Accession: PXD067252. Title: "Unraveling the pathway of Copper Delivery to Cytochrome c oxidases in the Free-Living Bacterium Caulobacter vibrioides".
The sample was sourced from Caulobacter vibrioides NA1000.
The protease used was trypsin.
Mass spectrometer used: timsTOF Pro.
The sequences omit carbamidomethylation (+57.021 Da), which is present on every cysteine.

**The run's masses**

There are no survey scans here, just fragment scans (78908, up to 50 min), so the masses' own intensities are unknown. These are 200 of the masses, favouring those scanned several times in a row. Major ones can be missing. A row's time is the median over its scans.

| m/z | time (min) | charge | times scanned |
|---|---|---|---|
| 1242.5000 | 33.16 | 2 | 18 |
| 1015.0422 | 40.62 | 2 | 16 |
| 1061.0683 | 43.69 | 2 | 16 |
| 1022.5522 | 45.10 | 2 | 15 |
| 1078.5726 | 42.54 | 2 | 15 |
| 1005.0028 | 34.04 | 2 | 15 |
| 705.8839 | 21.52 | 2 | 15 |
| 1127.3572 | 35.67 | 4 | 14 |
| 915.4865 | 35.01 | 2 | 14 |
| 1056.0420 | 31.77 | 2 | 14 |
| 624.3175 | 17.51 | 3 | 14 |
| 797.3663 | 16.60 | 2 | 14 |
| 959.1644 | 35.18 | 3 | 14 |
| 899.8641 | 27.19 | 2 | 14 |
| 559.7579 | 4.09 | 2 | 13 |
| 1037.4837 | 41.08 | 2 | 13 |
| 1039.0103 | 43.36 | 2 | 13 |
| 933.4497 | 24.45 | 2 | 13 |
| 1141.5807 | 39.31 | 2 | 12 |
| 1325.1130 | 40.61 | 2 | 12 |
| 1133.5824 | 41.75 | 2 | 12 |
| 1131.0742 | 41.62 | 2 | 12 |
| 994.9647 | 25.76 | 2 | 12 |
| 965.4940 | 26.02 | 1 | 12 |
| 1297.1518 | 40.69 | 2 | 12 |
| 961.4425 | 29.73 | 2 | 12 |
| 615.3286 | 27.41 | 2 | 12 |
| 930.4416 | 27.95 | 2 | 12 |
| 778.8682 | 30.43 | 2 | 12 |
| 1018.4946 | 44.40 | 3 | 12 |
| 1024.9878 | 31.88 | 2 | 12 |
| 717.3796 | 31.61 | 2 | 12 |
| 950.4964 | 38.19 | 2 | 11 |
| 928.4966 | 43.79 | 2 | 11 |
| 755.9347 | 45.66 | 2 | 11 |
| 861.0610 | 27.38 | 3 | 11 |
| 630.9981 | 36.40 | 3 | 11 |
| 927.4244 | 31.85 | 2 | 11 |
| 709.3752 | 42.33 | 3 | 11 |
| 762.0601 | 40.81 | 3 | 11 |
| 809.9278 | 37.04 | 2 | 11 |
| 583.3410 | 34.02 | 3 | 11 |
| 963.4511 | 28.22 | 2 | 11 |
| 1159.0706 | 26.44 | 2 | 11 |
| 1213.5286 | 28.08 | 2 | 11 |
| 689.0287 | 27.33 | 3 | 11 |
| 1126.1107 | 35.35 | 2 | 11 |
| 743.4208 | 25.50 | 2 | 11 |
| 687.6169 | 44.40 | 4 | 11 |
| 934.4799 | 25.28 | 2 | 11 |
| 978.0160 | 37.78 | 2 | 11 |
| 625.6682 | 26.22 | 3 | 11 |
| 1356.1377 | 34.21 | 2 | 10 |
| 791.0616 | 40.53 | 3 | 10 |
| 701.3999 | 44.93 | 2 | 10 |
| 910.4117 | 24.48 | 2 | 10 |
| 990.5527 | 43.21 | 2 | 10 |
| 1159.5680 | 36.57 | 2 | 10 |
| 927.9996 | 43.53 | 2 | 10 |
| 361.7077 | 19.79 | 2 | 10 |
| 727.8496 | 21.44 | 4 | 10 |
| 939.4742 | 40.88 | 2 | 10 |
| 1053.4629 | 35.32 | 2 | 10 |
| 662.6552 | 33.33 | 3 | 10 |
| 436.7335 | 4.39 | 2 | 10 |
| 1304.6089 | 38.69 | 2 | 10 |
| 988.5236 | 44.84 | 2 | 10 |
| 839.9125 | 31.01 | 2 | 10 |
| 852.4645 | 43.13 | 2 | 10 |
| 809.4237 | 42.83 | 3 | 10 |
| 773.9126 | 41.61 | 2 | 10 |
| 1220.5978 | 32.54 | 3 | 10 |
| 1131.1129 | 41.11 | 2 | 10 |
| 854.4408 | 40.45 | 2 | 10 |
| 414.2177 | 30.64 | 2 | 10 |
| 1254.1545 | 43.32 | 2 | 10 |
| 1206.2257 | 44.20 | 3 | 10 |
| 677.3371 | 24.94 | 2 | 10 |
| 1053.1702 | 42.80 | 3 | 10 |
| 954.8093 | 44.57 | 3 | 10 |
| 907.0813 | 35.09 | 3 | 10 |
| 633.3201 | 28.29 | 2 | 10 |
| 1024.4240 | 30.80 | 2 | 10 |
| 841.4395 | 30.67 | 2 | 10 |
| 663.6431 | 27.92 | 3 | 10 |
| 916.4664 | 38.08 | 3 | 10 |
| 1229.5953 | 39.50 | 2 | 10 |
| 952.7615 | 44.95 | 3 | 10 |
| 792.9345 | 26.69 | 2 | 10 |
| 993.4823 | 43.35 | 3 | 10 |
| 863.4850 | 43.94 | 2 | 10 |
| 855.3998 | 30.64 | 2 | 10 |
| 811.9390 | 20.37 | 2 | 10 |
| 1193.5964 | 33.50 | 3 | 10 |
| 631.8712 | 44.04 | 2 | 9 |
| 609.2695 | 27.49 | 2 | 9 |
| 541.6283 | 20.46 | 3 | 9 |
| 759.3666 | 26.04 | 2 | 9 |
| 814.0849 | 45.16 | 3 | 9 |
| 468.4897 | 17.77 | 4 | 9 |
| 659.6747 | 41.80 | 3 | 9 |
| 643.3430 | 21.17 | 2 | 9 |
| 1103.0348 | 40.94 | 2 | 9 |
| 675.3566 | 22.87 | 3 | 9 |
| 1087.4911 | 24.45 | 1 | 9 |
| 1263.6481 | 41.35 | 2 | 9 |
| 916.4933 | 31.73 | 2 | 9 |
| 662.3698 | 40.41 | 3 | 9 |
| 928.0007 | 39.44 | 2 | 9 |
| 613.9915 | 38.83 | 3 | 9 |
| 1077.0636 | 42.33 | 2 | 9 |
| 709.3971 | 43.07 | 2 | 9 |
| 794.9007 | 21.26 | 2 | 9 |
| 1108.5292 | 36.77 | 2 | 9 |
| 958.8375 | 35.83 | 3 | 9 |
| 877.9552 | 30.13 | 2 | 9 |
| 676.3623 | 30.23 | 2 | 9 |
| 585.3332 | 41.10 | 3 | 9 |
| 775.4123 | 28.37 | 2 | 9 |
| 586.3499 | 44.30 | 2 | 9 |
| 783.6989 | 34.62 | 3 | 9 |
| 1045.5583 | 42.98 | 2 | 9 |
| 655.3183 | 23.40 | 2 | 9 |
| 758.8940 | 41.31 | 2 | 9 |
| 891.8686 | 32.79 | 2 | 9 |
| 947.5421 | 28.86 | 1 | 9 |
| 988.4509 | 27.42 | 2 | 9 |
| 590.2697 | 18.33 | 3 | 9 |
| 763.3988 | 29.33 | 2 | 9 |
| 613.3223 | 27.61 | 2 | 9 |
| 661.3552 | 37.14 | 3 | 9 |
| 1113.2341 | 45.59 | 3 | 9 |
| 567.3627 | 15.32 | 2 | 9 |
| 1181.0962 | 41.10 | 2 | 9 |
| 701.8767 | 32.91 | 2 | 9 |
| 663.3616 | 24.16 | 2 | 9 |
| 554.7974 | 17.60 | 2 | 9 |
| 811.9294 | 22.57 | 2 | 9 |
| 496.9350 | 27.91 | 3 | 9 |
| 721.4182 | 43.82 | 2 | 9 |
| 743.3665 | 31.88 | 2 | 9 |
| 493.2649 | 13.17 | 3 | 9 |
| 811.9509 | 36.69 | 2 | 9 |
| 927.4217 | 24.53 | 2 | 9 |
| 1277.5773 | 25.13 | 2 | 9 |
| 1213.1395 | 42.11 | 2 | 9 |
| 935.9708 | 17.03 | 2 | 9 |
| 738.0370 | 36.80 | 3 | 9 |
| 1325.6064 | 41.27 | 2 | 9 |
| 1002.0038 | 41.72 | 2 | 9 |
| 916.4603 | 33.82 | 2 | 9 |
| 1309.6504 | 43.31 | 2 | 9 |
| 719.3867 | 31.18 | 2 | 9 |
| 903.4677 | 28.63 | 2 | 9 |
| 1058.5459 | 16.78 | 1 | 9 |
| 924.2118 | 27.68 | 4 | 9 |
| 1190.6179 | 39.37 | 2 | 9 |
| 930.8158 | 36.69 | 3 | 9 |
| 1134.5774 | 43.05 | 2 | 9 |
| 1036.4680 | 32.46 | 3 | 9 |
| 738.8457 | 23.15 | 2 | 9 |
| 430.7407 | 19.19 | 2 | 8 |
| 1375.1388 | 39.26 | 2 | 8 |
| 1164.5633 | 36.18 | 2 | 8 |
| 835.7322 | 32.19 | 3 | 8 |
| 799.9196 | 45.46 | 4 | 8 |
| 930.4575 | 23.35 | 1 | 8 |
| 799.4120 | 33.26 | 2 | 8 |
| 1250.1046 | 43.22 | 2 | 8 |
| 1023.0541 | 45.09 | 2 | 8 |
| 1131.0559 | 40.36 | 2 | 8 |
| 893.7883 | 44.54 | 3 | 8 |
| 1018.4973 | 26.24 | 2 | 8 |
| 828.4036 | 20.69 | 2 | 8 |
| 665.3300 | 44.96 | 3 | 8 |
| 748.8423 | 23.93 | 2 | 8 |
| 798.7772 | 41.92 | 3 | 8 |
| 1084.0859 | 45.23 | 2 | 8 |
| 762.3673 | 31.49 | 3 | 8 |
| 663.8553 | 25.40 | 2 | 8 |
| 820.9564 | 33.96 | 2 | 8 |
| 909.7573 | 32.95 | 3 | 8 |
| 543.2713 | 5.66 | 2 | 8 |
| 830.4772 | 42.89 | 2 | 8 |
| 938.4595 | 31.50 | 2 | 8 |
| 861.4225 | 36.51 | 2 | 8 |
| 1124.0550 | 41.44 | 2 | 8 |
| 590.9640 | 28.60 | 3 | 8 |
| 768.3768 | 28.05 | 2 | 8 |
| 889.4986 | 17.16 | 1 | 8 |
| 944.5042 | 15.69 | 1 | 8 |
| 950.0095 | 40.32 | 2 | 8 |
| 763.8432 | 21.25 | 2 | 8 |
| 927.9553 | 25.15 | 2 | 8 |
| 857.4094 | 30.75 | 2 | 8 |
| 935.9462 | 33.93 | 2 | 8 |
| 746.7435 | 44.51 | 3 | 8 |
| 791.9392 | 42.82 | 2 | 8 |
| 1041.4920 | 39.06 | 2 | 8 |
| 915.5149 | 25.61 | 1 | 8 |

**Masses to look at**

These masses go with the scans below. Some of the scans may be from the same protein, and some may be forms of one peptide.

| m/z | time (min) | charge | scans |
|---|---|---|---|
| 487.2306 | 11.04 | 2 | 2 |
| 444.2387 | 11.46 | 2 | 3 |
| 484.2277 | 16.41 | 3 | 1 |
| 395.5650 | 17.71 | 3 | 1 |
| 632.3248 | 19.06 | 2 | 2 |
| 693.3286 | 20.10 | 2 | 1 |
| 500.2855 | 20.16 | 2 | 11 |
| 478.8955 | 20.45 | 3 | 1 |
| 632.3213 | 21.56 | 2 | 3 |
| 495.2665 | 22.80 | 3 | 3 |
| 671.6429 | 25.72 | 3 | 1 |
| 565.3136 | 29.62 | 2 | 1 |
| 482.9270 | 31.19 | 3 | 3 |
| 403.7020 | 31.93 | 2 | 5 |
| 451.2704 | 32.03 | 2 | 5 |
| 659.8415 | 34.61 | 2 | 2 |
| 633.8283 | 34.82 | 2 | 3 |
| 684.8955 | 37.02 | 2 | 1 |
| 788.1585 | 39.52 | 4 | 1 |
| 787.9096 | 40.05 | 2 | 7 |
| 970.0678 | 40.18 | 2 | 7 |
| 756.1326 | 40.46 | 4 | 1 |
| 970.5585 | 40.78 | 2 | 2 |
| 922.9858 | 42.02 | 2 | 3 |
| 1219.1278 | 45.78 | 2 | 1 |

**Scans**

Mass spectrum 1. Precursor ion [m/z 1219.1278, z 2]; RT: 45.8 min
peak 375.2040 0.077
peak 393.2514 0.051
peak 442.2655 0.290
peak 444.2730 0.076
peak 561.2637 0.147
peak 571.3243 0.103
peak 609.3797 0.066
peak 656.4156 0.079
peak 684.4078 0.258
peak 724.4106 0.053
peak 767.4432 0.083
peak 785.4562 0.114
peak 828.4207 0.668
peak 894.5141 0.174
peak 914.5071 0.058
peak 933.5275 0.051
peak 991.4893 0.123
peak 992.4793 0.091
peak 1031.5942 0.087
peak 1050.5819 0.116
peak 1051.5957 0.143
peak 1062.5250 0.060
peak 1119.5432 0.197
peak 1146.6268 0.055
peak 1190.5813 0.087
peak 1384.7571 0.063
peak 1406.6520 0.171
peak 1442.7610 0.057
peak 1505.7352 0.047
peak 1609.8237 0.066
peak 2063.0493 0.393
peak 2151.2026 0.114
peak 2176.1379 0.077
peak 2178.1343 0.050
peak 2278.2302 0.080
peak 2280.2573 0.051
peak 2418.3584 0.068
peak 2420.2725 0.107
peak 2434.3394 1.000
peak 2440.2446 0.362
Interpretation: FNLPVITFVDTAGAYPGLGAEER
Assignment confidence: high
Matched peaks: 375.2040 (b3) | 561.2637 (y5) | 571.3243 (b5) | 656.4156 (a6) | 684.4078 (b6) | 767.4432 (b7-H2O) | 785.4562 (b7) | 828.4207 (y8) | 914.5071 (b8-H2O) | 991.4893 (y9) | 1031.5942 (b9) | 1062.5250 (y10) | 1119.5432 (y11) | 1146.6268 (b10) | 1190.5813 (y12) | 1406.6520 (y14) | 1505.7352 (y15) | 1609.8237 (b15) | 2063.0493 (y20) | 2176.1379 (y21)

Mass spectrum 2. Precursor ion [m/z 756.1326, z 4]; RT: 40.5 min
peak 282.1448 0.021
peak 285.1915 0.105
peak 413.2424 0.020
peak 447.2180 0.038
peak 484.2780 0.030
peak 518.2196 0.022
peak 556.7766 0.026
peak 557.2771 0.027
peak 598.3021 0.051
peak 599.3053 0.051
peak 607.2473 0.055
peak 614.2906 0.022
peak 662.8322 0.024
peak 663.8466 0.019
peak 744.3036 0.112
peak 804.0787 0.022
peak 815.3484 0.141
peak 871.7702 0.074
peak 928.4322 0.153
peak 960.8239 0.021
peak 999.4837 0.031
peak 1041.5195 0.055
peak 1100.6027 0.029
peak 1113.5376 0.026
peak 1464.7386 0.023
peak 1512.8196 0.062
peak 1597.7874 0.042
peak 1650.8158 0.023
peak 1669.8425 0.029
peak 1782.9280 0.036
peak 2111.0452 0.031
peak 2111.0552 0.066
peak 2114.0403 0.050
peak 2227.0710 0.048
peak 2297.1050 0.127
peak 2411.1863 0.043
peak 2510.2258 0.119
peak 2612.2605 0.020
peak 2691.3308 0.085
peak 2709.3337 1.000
Interpretation: AAGLPTTLADVRPEPFSADALIAHCGQDK
Assignment confidence: high
Matched peaks: 413.2424 (int(LPTT)) | 447.2180 (y4) | 484.2780 (int(PTTLA)) | 556.7766 (y10^2) | 557.2771 (y10^2 isotope) | 599.3053 (int(PTTLAD)) | 607.2473 (y5) | 614.2906 (y11^2) | 744.3036 (y6) | 804.0787 (y22^3) | 815.3484 (y7) | 928.4322 (y8) | 1041.5195 (y9) | 1113.5376 (y20^2) | 2111.0452 (y19) | 2297.1050 (y21) | 2612.2605 (y24) | 2691.3308 (y25-H2O) | 2709.3337 (y25)

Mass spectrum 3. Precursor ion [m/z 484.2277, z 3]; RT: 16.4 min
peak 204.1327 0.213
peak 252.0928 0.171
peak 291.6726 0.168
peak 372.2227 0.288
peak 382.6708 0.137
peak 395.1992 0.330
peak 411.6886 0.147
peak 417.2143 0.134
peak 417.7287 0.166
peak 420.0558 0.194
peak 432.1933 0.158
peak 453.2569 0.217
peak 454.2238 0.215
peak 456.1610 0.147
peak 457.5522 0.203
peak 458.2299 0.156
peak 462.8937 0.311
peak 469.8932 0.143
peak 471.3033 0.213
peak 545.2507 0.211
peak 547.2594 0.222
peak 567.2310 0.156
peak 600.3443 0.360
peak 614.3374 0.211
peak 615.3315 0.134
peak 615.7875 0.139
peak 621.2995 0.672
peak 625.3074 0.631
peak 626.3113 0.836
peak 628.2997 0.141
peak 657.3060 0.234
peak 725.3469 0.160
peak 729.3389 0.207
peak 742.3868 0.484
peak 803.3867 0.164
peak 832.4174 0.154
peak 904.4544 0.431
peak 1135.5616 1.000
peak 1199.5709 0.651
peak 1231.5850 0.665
Interpretation: HNFGM[Oxidation]ARPEGYR
Assignment confidence: fairly high
Matched peaks: 395.1992 (y3) | 462.8937 (precursor-CH4SO^3) | 621.2995 (y5) | 625.3074 (y11-CH4SO^2) | 657.3060 (y11^2) | 1135.5616 (y10-CH4SO) | 1199.5709 (y10)

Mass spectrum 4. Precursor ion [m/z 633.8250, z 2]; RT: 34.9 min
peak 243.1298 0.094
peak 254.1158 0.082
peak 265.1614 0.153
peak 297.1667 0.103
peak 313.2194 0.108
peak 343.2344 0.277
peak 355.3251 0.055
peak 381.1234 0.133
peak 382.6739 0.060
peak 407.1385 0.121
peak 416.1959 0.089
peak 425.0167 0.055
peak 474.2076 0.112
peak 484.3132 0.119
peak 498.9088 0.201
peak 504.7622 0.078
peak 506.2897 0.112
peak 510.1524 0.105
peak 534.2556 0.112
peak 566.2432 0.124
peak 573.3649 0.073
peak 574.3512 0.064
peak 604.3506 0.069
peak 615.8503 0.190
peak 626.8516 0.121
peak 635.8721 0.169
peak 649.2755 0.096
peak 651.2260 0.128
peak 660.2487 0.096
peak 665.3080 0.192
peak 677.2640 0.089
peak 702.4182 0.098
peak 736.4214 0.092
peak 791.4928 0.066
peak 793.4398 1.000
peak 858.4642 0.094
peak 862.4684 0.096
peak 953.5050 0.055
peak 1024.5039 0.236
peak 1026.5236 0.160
Interpretation: ELACGYAEIIK
Assignment confidence: fairly high
Matched peaks: 243.1298 (b2) | 381.1234 (int(CGY)) | 474.2076 (b4) | 484.3132 (y4-H2O) | 573.3649 (y5) | 736.4214 (y6) | 793.4398 (y7) | 1024.5039 (y9)

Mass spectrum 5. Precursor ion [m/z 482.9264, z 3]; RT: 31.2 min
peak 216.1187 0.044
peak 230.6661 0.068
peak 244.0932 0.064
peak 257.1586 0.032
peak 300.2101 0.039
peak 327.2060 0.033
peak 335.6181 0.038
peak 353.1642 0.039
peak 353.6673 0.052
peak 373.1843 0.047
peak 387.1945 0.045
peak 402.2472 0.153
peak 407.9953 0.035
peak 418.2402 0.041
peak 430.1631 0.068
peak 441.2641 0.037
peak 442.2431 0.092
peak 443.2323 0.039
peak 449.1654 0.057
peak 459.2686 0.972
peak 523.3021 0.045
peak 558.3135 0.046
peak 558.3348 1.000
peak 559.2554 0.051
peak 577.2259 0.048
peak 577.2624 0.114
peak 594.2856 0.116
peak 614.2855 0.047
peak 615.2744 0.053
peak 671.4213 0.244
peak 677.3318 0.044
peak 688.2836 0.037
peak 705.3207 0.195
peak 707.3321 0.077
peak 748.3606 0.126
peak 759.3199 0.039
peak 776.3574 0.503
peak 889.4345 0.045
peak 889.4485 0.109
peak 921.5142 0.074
Interpretation: KFADDQAIVGGLGR
Assignment confidence: fairly high
Matched peaks: 244.0932 (int(DQ)) | 327.2060 (int(IVGG)) | 353.1642 (b6^2) | 402.2472 (y4) | 442.2431 (y5-NH3) | 449.1654 (int(FADD)) | 459.2686 (y5) | 558.3348 (y6) | 559.2554 (b5-H2O) | 577.2624 (b5) | 671.4213 (y7) | 705.3207 (b6) | 748.3606 (a7) | 776.3574 (b7) | 889.4345 (b8)

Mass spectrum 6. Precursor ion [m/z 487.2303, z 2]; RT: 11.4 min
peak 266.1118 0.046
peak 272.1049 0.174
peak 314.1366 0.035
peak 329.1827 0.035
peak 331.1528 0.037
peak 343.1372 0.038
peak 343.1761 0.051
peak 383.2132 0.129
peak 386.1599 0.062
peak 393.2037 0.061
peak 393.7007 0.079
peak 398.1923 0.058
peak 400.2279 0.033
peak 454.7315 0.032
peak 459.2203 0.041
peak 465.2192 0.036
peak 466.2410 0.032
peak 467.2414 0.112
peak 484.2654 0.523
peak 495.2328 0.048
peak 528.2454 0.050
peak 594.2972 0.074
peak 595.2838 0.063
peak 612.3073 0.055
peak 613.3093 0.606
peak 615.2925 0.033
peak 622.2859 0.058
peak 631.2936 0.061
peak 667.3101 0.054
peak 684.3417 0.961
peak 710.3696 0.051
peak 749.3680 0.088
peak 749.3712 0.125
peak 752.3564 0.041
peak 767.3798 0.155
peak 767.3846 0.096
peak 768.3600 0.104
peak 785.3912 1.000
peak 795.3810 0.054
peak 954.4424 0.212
Interpretation: GMTAETHAR
Assignment confidence: high
Matched peaks: 272.1049 (b3-H2O) | 343.1372 (b4-H2O) | 383.2132 (y3) | 393.2037 (y7^2) | 467.2414 (y4-NH3) | 484.2654 (y4) | 595.2838 (y5-H2O) | 613.3093 (y5) | 667.3101 (y6-NH3) | 684.3417 (y6) | 767.3798 (y7-H2O) | 768.3600 (y7-NH3) | 785.3912 (y7)

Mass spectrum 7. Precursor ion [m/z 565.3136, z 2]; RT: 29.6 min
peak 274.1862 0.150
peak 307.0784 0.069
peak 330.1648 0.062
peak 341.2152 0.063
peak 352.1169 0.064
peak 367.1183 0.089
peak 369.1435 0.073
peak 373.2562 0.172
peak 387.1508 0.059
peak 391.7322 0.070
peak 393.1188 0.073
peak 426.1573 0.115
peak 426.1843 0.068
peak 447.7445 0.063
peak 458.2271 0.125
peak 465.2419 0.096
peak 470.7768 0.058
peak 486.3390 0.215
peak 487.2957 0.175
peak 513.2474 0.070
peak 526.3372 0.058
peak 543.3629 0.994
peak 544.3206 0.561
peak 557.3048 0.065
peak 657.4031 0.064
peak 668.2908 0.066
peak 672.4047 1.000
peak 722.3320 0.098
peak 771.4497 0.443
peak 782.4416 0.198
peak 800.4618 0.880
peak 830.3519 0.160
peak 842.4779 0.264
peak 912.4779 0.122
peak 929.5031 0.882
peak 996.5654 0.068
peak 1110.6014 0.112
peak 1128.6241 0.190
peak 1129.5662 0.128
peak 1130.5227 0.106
Interpretation: SLEQEGLVVR
Assignment confidence: high
Matched peaks: 274.1862 (y2) | 330.1648 (b3) | 373.2562 (y3) | 387.1508 (int(EQE)) | 391.7322 (y7-H2O^2) | 458.2271 (b4) | 486.3390 (y4) | 526.3372 (y5-NH3) | 543.3629 (y5) | 672.4047 (y6) | 782.4416 (y7-H2O) | 800.4618 (y7) | 912.4779 (y8-NH3) | 929.5031 (y8)

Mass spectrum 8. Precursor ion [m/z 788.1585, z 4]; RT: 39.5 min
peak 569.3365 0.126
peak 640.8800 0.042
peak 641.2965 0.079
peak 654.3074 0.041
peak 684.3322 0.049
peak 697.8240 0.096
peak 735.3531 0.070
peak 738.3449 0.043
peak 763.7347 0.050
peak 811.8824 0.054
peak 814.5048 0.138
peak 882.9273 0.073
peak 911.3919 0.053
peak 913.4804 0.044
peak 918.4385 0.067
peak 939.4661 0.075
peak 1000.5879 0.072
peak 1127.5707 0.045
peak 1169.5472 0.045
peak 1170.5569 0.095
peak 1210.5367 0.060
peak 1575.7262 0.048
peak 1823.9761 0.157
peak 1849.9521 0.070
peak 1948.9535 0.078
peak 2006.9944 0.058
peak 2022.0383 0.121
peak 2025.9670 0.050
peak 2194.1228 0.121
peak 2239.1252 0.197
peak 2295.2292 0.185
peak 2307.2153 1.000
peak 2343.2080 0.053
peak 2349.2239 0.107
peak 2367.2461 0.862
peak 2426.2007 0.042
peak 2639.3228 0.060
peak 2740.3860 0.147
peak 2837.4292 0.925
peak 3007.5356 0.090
Compared with scan 2, this peptide measures about 128.10 Da heavier. Shifted by that mass: that scan's y5 to 735.3531 (y6 here), y19 to 2239.1252 (y20 here), y24 to 2740.3860 (y25 here), y25 to 2837.4292 (y26 here).
Interpretation: AAGLPTTLADVRPEPFSADALIAHCGQDKK
Assignment confidence: low
Matched peaks: 735.3531 (y6) | 2239.1252 (y20) | 2639.3228 (y24) | 2740.3860 (y25) | 2837.4292 (y26) | 3007.5356 (y28)

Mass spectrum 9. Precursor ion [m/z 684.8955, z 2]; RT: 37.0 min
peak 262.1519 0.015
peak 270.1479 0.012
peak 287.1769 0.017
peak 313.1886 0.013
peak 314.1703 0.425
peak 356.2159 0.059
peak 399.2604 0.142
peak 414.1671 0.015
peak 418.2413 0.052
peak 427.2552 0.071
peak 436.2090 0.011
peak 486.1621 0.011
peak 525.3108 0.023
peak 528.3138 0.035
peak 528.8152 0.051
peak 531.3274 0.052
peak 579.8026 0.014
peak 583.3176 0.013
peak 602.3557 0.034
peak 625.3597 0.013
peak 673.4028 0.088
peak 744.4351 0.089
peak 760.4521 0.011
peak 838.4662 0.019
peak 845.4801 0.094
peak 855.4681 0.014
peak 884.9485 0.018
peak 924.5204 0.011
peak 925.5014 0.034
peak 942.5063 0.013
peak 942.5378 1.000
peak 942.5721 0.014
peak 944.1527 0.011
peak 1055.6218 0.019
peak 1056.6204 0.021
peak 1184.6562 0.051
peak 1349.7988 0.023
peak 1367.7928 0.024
Interpretation: IAEIPTAAALGVSR
Assignment confidence: high
Matched peaks: 262.1519 (y2) | 313.1886 (int(AALG)) | 314.1703 (b3) | 399.2604 (a4) | 418.2413 (y4) | 427.2552 (b4) | 528.3138 (y11^2) | 531.3274 (y5) | 602.3557 (y6) | 625.3597 (b6) | 673.4028 (y7) | 744.4351 (y8) | 838.4662 (b9) | 845.4801 (y9) | 924.5204 (y10-H2O) | 925.5014 (y10-NH3) | 942.5378 (y10) | 1055.6218 (y11) | 1056.6204 (y11 isotope) | 1184.6562 (y12)

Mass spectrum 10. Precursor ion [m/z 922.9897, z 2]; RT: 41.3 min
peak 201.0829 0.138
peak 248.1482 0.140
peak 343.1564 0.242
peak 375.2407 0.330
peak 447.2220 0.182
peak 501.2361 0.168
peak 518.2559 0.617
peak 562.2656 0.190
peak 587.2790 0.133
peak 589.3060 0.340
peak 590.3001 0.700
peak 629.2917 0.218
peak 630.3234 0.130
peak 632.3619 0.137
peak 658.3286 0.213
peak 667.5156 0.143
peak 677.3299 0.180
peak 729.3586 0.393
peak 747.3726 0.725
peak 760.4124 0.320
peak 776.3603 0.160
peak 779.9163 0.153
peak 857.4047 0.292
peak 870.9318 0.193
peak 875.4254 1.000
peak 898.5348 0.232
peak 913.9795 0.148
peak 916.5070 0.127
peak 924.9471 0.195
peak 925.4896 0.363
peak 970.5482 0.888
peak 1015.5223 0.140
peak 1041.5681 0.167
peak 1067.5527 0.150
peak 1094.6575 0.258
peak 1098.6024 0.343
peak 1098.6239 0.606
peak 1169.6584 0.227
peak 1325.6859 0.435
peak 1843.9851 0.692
Interpretation: VFEAAASAGAPLGAAWSIR
Assignment confidence: high
Matched peaks: 375.2407 (y3) | 447.2220 (b4) | 518.2559 (b5) | 589.3060 (b6) | 632.3619 (y5) | 658.3286 (b7-H2O) | 729.3586 (b8-H2O) | 747.3726 (b8) | 760.4124 (y7) | 857.4047 (b10-H2O) | 875.4254 (b10) | 913.9795 (precursor-H2O^2) | 970.5482 (y9) | 1041.5681 (y10) | 1067.5527 (b12-H2O) | 1098.6024 (y11) | 1169.6584 (y12)

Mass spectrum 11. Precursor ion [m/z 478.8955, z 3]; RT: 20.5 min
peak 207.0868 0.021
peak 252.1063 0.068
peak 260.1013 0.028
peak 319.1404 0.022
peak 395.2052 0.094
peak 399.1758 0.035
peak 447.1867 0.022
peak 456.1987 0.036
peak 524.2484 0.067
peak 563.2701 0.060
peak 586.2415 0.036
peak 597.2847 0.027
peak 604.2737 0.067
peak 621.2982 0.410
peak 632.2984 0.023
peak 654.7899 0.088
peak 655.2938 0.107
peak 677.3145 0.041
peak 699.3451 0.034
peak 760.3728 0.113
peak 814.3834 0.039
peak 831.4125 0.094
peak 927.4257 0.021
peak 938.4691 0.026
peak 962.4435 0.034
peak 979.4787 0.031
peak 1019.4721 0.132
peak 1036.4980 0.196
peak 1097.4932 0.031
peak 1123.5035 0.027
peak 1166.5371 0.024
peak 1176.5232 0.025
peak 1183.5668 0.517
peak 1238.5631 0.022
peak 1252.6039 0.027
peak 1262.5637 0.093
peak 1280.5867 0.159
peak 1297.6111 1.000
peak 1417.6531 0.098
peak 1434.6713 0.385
Relative to scan 3, the neutral mass is about 16.00 Da lighter. The peaks in common include that scan's y3 and y5. Shifted by that mass: scan 3's y10 to 1183.5668.
Interpretation: HNFGMARPEGYR
Assignment confidence: high
Matched peaks: 252.1063 (b2) | 319.1404 (int(NFG)) | 395.2052 (y3) | 399.1758 (b3) | 447.1867 (int(PEGY)) | 456.1987 (b4) | 524.2484 (y4) | 604.2737 (y5-NH3) | 621.2982 (y5) | 760.3728 (y6-NH3) | 814.3834 (b7) | 831.4125 (y7-NH3) | 962.4435 (y8-NH3) | 979.4787 (y8) | 1019.4721 (y9-NH3) | 1036.4980 (y9) | 1097.4932 (b10) | 1166.5371 (y10-NH3) | 1183.5668 (y10) | 1280.5867 (y11-NH3) | 1297.6111 (y11) | 1434.6713 (precursor)

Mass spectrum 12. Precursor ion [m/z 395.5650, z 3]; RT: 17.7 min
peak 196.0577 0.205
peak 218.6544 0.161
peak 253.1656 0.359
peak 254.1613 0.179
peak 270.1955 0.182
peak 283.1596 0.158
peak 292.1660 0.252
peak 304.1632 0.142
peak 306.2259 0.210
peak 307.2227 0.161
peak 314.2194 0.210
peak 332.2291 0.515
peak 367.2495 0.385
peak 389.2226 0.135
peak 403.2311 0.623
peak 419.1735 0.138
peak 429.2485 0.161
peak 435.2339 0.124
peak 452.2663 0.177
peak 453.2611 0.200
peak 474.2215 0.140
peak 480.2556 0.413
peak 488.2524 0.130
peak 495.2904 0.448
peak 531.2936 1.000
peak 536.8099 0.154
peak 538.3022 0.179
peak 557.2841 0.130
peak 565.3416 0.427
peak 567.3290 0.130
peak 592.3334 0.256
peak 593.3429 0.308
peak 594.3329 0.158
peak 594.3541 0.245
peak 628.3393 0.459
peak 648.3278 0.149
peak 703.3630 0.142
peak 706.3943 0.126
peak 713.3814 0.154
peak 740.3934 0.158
Interpretation: IRPPEPYKGK
Assignment confidence: high
Matched peaks: 253.1656 (b2-NH3) | 270.1955 (b2) | 314.2194 (y3-H2O) | 332.2291 (y3) | 367.2495 (b3) | 389.2226 (int(PYK)) | 480.2556 (int(RPPE)) | 495.2904 (y4) | 593.3429 (b5)

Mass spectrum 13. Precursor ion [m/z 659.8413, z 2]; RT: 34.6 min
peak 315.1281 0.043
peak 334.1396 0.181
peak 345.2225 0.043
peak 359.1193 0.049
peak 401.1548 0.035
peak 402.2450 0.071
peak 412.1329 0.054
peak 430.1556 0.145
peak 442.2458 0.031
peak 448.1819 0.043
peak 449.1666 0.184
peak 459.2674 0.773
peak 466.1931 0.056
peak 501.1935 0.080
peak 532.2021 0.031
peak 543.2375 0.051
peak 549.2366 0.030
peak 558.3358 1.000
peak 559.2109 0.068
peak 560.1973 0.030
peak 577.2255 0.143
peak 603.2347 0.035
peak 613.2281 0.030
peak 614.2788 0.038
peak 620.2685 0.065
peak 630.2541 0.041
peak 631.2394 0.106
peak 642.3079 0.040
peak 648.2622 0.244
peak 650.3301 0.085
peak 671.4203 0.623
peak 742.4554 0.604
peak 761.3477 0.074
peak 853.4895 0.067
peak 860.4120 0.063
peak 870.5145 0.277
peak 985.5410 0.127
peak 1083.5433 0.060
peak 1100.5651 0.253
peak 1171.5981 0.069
Against scan 5, this peptide measures about 128.09 Da lighter. Recurring here: that scan's y4, y5, y6 and y7. Shifted by that mass: that scan's b5 to 449.1666 (b4 here), b6 to 577.2255 (b5 here), b7 to 648.2622 (b6 here), b8 to 761.3477 (b7 here).
Interpretation: FADDQAIVGGLGR
Assignment confidence: high
Matched peaks: 315.1281 (int(DQA)) | 334.1396 (b3) | 345.2225 (y3) | 359.1193 (int(DDQ)) | 402.2450 (y4) | 430.1556 (int(ADDQ)) | 449.1666 (b4) | 459.2674 (y5) | 558.3358 (y6) | 559.2109 (b5-H2O) | 560.1973 (b5-NH3) | 577.2255 (b5) | 620.2685 (a6) | 630.2541 (b6-H2O) | 631.2394 (b6-NH3) | 648.2622 (b6) | 671.4203 (y7) | 742.4554 (y8) | 761.3477 (b7) | 853.4895 (y9-NH3) | 860.4120 (b8) | 870.5145 (y9) | 985.5410 (y10) | 1083.5433 (y11-NH3) | 1100.5651 (y11) | 1171.5981 (y12)

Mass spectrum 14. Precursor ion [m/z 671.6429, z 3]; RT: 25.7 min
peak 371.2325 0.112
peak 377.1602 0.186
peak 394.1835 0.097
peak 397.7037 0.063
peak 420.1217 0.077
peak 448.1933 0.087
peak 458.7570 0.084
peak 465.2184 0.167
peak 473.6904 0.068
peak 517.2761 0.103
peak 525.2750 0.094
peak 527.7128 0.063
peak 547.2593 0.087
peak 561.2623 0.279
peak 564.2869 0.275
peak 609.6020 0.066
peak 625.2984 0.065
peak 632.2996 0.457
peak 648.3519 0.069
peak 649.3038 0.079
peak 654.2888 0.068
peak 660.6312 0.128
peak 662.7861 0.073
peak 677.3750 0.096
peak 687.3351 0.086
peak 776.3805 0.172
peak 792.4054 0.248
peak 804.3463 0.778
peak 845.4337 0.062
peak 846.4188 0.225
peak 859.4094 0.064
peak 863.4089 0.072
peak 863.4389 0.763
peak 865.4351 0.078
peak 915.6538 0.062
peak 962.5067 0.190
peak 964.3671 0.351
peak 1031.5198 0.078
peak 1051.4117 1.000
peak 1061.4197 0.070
Interpretation: QHQAVLDAVSCGDAEGAER
Assignment confidence: high
Matched peaks: 377.1602 (b3-NH3) | 394.1835 (b3) | 420.1217 (int(SCGD)) | 448.1933 (b4-NH3) | 465.2184 (b4) | 473.6904 (y9-H2O^2) | 525.2750 (b10^2) | 547.2593 (b5-NH3) | 561.2623 (y5) | 564.2869 (b5) | 632.2996 (y6) | 677.3750 (b6) | 792.4054 (b7) | 804.3463 (y8) | 845.4337 (b8-H2O) | 846.4188 (b8-NH3) | 863.4389 (b8) | 962.5067 (b9) | 964.3671 (y9) | 1031.5198 (b10-H2O) | 1051.4117 (y10)

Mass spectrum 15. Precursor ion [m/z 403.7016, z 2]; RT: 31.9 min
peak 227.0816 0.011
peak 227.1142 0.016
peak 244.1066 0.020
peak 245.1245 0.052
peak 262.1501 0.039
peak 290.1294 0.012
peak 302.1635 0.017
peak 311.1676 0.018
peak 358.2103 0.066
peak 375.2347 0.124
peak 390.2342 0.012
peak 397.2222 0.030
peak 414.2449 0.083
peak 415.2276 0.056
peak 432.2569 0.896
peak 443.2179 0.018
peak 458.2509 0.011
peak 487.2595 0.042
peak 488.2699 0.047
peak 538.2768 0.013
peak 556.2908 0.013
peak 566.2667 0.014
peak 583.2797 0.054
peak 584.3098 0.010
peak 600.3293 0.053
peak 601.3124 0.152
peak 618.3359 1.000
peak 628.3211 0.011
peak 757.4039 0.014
Interpretation: GMWGLSR
Assignment confidence: high
Matched peaks: 244.1066 (int(WG)) | 245.1245 (y2-NH3) | 262.1501 (y2) | 358.2103 (y3-NH3) | 375.2347 (y3) | 414.2449 (y4-H2O) | 415.2276 (y4-NH3) | 432.2569 (y4) | 600.3293 (y5-H2O) | 601.3124 (y5-NH3) | 618.3359 (y5)

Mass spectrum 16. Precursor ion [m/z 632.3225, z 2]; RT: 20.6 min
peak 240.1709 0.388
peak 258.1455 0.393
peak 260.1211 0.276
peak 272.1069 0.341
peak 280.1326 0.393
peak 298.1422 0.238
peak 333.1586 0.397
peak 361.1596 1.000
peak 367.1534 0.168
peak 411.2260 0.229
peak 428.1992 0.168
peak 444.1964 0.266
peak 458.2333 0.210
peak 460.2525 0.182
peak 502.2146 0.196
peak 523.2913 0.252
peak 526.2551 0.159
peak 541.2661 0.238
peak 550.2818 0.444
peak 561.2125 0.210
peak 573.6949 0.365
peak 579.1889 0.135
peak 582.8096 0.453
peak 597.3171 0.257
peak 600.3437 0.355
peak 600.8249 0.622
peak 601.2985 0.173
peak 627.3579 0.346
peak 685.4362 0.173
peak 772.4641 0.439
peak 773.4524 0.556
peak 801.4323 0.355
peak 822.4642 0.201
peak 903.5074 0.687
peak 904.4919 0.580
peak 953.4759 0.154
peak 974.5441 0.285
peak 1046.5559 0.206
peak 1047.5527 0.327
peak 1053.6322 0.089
Interpretation: AM[Oxidation]AAMSPAELKK
Assignment confidence: fairly high
Matched peaks: 272.1069 (b3-H2O) | 280.1326 (int(PAE-H2O)) | 298.1422 (int(PAE)) | 361.1596 (b4) | 411.2260 (int(PAEL)) | 428.1992 (b5-CH4SO) | 523.2913 (y10^2) | 550.2818 (b11-H2O^2) | 561.2125 (b6-H2O) | 685.4362 (y6) | 772.4641 (y7) | 903.5074 (y8) | 974.5441 (y9)

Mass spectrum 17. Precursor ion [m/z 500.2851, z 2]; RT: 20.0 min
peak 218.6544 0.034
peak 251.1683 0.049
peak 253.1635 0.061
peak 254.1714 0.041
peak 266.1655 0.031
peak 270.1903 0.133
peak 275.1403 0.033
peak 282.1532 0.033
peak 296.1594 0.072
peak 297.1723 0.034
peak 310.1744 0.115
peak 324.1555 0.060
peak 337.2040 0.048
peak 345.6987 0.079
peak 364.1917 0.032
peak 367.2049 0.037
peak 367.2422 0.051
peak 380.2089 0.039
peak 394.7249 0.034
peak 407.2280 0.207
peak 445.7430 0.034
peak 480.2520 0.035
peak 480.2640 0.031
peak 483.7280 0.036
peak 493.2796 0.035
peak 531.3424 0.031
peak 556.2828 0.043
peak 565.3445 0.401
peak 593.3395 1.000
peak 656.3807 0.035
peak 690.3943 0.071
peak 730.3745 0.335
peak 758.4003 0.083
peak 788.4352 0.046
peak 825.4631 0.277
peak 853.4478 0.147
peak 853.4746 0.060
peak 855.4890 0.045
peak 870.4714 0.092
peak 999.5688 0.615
Relative to scan 12, the neutral mass is about 185.12 Da lighter. Shared peaks include scan 12's b2, b3 and b5. Moved by the same mass: that scan's y4 to 310.1744 (y2 here).
Interpretation: IRPPEPYK
Assignment confidence: high
Matched peaks: 253.1635 (b2-NH3) | 270.1903 (b2) | 297.1723 (b5^2) | 310.1744 (y2) | 324.1555 (int(PPE)) | 345.6987 (b6^2) | 367.2422 (b3) | 407.2280 (y3) | 480.2520 (int(RPPE)) | 565.3445 (a5) | 593.3395 (b5) | 690.3943 (b6) | 730.3745 (y6) | 825.4631 (a7) | 853.4478 (b7)

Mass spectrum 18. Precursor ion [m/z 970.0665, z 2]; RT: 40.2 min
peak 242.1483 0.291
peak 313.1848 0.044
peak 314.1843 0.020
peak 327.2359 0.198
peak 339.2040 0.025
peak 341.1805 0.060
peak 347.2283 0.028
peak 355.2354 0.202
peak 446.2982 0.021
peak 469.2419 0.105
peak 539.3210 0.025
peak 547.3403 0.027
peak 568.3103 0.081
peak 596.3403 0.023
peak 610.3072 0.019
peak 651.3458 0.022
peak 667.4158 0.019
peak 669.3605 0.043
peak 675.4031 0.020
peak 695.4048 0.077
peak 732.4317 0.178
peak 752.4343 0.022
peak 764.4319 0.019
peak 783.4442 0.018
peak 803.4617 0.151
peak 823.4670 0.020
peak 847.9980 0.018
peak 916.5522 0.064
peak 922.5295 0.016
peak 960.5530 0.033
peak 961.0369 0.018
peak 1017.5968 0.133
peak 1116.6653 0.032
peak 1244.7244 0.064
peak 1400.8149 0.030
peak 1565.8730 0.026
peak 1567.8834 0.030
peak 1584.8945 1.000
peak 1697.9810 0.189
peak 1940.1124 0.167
Interpretation: AVAIPSGVQVTLAGQTVTVK
Assignment confidence: high
Matched peaks: 242.1483 (b3) | 341.1805 (int(PSGV)) | 347.2283 (y3) | 355.2354 (b4) | 446.2982 (y4) | 469.2419 (int(PSGVQ)) | 539.3210 (b6) | 547.3403 (y5) | 568.3103 (int(PSGVQV)) | 596.3403 (b7) | 667.4158 (a8) | 675.4031 (y6) | 695.4048 (b8) | 732.4317 (y7) | 803.4617 (y8) | 823.4670 (b9) | 916.5522 (y9) | 922.5295 (b10) | 1017.5968 (y10) | 1116.6653 (y11) | 1244.7244 (y12) | 1400.8149 (y14) | 1567.8834 (y16-NH3) | 1584.8945 (y16) | 1697.9810 (y17)

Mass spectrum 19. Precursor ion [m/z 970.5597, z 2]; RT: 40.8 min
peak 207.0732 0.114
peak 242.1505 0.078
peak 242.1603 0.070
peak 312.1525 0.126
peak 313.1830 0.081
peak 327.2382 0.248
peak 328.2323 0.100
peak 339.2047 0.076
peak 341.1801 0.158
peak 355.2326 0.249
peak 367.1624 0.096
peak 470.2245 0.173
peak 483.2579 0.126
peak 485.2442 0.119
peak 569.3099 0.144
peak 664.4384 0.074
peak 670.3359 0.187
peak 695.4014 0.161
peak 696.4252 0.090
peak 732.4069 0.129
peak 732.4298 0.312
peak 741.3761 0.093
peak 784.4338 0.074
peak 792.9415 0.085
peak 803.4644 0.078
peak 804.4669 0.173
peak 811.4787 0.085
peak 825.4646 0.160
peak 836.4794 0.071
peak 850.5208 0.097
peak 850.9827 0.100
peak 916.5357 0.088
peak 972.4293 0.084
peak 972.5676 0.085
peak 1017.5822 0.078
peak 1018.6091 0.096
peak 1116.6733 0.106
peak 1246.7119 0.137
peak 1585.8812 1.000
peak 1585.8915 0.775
Against scan 18, this peptide measures about 0.99 Da heavier. Shared peaks include scan 18's b3, b4, b8, y7, y8, y9, y10 and y11. Moved by the same mass: that scan's y16 to 1585.8812.
Interpretation: AVAIPSGVQ[Deamidated]VTLAGQTVTVK
Assignment confidence: fairly high
Matched peaks: 242.1505 (b3) | 327.2382 (a4) | 341.1801 (int(PSGV)) | 355.2326 (b4) | 470.2245 (int(PSGVQ[Deamidated])) | 695.4014 (b8) | 732.4298 (y7) | 784.4338 (y16-H2O^2) | 803.4644 (y8) | 916.5357 (y9) | 1017.5822 (y10) | 1116.6733 (y11) | 1585.8812 (y16)

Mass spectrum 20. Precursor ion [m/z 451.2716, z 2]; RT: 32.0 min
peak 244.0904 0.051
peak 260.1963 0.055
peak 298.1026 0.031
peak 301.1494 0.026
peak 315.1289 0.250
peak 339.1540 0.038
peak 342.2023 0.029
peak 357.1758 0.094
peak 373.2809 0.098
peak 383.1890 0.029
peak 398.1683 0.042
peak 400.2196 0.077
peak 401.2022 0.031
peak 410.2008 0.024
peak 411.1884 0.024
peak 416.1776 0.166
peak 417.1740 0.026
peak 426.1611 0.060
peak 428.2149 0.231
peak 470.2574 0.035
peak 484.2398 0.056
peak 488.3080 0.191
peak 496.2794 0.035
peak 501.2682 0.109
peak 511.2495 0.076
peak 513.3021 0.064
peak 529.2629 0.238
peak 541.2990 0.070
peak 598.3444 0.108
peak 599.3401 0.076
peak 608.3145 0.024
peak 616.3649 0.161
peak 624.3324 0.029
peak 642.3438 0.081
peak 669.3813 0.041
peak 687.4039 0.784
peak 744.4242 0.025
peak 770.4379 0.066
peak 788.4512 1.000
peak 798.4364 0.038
Interpretation: ITAQDLIK
Assignment confidence: high
Matched peaks: 244.0904 (int(QD)) | 260.1963 (y2) | 301.1494 (int(TAQ)) | 315.1289 (int(AQD)) | 342.2023 (int(DLI)) | 357.1758 (int(QDL)) | 373.2809 (y3) | 416.1776 (int(TAQD)) | 428.2149 (int(AQDL)) | 470.2574 (int(QDLI)) | 488.3080 (y4) | 501.2682 (a5) | 511.2495 (b5-H2O) | 529.2629 (b5) | 599.3401 (y5-NH3) | 616.3649 (y5) | 624.3324 (b6-H2O) | 642.3438 (b6) | 687.4039 (y6) | 770.4379 (y7-H2O) | 788.4512 (y7)

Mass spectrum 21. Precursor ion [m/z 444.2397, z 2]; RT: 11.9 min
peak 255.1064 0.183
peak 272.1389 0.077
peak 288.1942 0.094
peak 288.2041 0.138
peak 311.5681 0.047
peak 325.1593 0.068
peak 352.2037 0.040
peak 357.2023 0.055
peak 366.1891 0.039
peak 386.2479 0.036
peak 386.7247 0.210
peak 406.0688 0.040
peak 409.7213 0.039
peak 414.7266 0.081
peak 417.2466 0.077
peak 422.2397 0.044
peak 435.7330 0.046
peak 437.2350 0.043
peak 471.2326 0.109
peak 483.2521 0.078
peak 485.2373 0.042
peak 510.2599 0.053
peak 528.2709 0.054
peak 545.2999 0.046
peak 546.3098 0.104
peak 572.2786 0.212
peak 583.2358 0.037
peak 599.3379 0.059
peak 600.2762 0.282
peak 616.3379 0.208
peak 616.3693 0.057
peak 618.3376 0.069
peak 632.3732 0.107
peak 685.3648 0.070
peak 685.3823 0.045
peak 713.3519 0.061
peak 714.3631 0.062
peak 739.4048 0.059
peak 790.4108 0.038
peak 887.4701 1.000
Interpretation: DRAQELR
Assignment confidence: high
Matched peaks: 255.1064 (b2-NH3) | 272.1389 (b2) | 288.2041 (y2) | 325.1593 (b3-H2O) | 386.7247 (y6^2) | 417.2466 (y3) | 435.7330 (precursor-NH3^2) | 471.2326 (b4) | 528.2709 (y4-NH3) | 545.2999 (y4) | 572.2786 (a5) | 600.2762 (b5) | 616.3379 (y5) | 685.3648 (a6) | 713.3519 (b6) | 887.4701 (precursor)

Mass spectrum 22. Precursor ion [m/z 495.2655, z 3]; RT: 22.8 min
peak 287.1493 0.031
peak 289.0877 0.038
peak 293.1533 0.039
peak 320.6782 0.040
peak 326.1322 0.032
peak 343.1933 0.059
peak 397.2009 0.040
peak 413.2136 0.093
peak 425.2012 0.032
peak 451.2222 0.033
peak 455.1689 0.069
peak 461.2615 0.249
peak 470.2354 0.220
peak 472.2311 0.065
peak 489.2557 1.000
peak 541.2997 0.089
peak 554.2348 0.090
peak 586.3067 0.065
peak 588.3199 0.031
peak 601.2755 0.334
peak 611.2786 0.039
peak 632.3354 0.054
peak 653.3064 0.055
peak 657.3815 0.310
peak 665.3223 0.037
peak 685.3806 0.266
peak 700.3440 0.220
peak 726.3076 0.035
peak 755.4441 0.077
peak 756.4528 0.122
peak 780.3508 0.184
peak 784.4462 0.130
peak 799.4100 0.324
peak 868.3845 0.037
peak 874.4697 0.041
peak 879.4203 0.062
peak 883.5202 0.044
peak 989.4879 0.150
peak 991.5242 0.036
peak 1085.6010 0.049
Interpretation: FRGQPVVVMGHEK
Assignment confidence: high
Matched peaks: 287.1493 (b2-NH3) | 343.1933 (b6^2) | 413.2136 (y3) | 455.1689 (int(MGHE)) | 461.2615 (a4) | 470.2354 (y4) | 472.2311 (b4-NH3) | 489.2557 (b4) | 586.3067 (b5) | 601.2755 (y5) | 657.3815 (a6) | 685.3806 (b6) | 700.3440 (y6) | 756.4528 (a7) | 784.4462 (b7) | 799.4100 (y7) | 883.5202 (b8)

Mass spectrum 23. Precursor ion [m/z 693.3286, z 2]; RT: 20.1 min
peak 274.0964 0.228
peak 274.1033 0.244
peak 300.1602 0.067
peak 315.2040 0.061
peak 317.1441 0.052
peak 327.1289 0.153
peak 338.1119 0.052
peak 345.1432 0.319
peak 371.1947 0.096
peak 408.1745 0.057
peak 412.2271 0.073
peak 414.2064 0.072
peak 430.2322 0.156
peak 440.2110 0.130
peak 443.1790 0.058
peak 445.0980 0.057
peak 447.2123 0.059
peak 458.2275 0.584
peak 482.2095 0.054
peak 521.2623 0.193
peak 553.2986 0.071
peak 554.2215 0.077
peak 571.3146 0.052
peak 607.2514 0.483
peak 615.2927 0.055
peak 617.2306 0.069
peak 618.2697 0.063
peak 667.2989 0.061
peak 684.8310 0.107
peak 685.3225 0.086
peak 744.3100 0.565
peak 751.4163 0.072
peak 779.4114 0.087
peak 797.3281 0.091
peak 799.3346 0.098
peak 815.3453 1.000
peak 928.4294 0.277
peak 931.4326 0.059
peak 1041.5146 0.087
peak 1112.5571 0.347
Against scan 2, the neutral mass is about 1635.86 Da lighter. Shared peaks include scan 2's y4, y5, y6, y7, y8 and y9.
Interpretation: SADALIAHCGQDK
Assignment confidence: high
Matched peaks: 274.1033 (b3) | 317.1441 (a4) | 327.1289 (b4-H2O) | 345.1432 (b4) | 371.1947 (int(ADAL)) | 408.1745 (y7^2) | 430.2322 (a5) | 440.2110 (b5-H2O) | 447.2123 (y4) | 458.2275 (b5) | 521.2623 (y9^2) | 553.2986 (b6-H2O) | 571.3146 (b6) | 607.2514 (y5) | 744.3100 (y6) | 779.4114 (b8) | 797.3281 (y7-H2O) | 815.3453 (y7) | 928.4294 (y8) | 1041.5146 (y9) | 1112.5571 (y10)

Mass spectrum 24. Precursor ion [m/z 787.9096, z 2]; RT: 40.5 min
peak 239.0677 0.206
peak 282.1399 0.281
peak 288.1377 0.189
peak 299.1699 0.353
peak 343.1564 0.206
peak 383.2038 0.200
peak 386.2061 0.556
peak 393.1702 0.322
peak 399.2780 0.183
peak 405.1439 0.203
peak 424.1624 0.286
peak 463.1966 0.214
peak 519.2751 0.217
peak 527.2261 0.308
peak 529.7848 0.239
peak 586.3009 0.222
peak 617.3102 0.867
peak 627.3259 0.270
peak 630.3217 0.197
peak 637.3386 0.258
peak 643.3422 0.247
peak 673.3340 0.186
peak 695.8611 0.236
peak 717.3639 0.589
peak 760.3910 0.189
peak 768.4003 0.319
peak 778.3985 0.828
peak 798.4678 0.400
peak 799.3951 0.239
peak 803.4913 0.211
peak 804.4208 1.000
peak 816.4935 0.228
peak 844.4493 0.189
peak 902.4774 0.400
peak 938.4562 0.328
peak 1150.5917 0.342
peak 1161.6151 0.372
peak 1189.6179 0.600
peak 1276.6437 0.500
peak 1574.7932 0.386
Interpretation: GQLSWTIADEVEVK
Assignment confidence: low
Matched peaks: 282.1399 (b3-NH3) | 299.1699 (b3) | 386.2061 (b4) | 586.3009 (y5-NH3) | 630.3217 (y11-NH3^2) | 673.3340 (b6) | 768.4003 (b7-H2O) | 902.4774 (y8) | 1189.6179 (y10) | 1276.6437 (y11)

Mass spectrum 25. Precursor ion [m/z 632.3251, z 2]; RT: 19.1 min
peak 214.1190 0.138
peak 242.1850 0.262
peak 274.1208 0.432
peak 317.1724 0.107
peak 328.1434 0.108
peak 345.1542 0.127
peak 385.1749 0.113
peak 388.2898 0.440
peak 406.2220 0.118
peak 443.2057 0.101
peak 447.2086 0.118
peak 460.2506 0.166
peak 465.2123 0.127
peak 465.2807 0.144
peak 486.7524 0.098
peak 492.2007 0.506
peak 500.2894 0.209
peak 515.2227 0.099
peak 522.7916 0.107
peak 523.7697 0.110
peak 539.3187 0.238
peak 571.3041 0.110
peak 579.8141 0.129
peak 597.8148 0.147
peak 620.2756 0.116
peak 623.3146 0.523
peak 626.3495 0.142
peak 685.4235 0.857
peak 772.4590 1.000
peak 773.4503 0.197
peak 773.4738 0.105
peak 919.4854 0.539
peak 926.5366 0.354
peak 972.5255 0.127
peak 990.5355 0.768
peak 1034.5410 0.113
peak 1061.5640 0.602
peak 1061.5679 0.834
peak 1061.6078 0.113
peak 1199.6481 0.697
Interpretation: AMAAM[Oxidation]SPAELKK
Assignment confidence: high
Matched peaks: 242.1850 (int(LK)) | 274.1208 (b3) | 345.1542 (b4) | 385.1749 (int(SPAE)) | 388.2898 (y3) | 460.2506 (y8^2) | 492.2007 (b5) | 539.3187 (int(PAELK)) | 623.3146 (precursor-H2O^2) | 685.4235 (y6) | 772.4590 (y7) | 919.4854 (y8) | 926.5366 (y9-CH4SO) | 972.5255 (y9-H2O) | 990.5355 (y9) | 1061.5679 (y10)

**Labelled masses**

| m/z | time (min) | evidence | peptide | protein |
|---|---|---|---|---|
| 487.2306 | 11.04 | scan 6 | GMTAETHAR | vanR |
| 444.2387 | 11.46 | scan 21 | DRAQELR | accA |
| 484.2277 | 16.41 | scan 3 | HNFGM[Oxidation]ARPEGYR | accA |
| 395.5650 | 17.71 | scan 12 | IRPPEPYKGK | rplF |
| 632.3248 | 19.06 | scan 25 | AMAAM[Oxidation]SPAELKK | accA |
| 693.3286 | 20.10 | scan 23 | SADALIAHCGQDK | aroB |
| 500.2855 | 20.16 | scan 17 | IRPPEPYK | rplF |
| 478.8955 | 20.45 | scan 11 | HNFGMARPEGYR | accA |
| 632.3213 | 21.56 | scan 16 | AM[Oxidation]AAMSPAELKK | accA |
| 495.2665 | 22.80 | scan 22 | FRGQPVVVMGHEK | accA |
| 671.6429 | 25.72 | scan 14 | QHQAVLDAVSCGDAEGAER | vanR |
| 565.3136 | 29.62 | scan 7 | SLEQEGLVVR | vanR |
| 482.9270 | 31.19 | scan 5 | KFADDQAIVGGLGR | accA |
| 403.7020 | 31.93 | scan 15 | GMWGLSR | rplF |
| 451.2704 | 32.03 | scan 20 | ITAQDLIK | accA |
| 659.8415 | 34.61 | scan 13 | FADDQAIVGGLGR | accA |
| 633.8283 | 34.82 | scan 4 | ELACGYAEIIK | aroB |
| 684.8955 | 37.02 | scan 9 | IAEIPTAAALGVSR | vanR |
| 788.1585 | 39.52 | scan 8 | AAGLPTTLADVRPEPFSADALIAHCGQDKK (uncertain) | aroB, if the peptide is right |
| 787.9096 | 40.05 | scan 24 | GQLSWTIADEVEVK (uncertain) | rplF, if the peptide is right |
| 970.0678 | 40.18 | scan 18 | AVAIPSGVQVTLAGQTVTVK | rplF |
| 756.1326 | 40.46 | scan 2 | AAGLPTTLADVRPEPFSADALIAHCGQDK | aroB |
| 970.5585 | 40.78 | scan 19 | AVAIPSGVQ[Deamidated]VTLAGQTVTVK | rplF |
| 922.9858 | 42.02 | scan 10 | VFEAAASAGAPLGAAWSIR | vanR |
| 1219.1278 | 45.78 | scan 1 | FNLPVITFVDTAGAYPGLGAEER | accA |

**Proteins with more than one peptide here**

- Scans 1, 3, 5, 11, 13, 16, 20, 21, 22 and 25: 8 peptides of Acetyl-coenzyme A carboxylase carboxyl transferase subunit alpha (accA, B8H2N7). These scans cover residues 43-49, 92-118, 128-139, 151-173, 251-258 and 294-305 of its 320 residues.
- Scans 2, 4 and 23: 3 peptides of 3-dehydroquinate synthase (aroB, B8H332). These scans cover residues 180-190 and 303-331 of its 370 residues. Scan 8 may belong here too.
- Scans 6, 7, 9, 10 and 14: 5 peptides of Transcriptional regulator vanR (vanR, A0A0H3C9V9). These scans cover residues 31-44, 53-62, 100-108, 191-209 and 224-242 of its 244 residues.
- Scans 12, 15, 17, 18 and 19: 4 peptides of Large ribosomal subunit protein uL6 (rplF, B8H4E9). These scans cover residues 8-27, 63-69 and 151-160 of its 177 residues. Scan 24 may belong here too.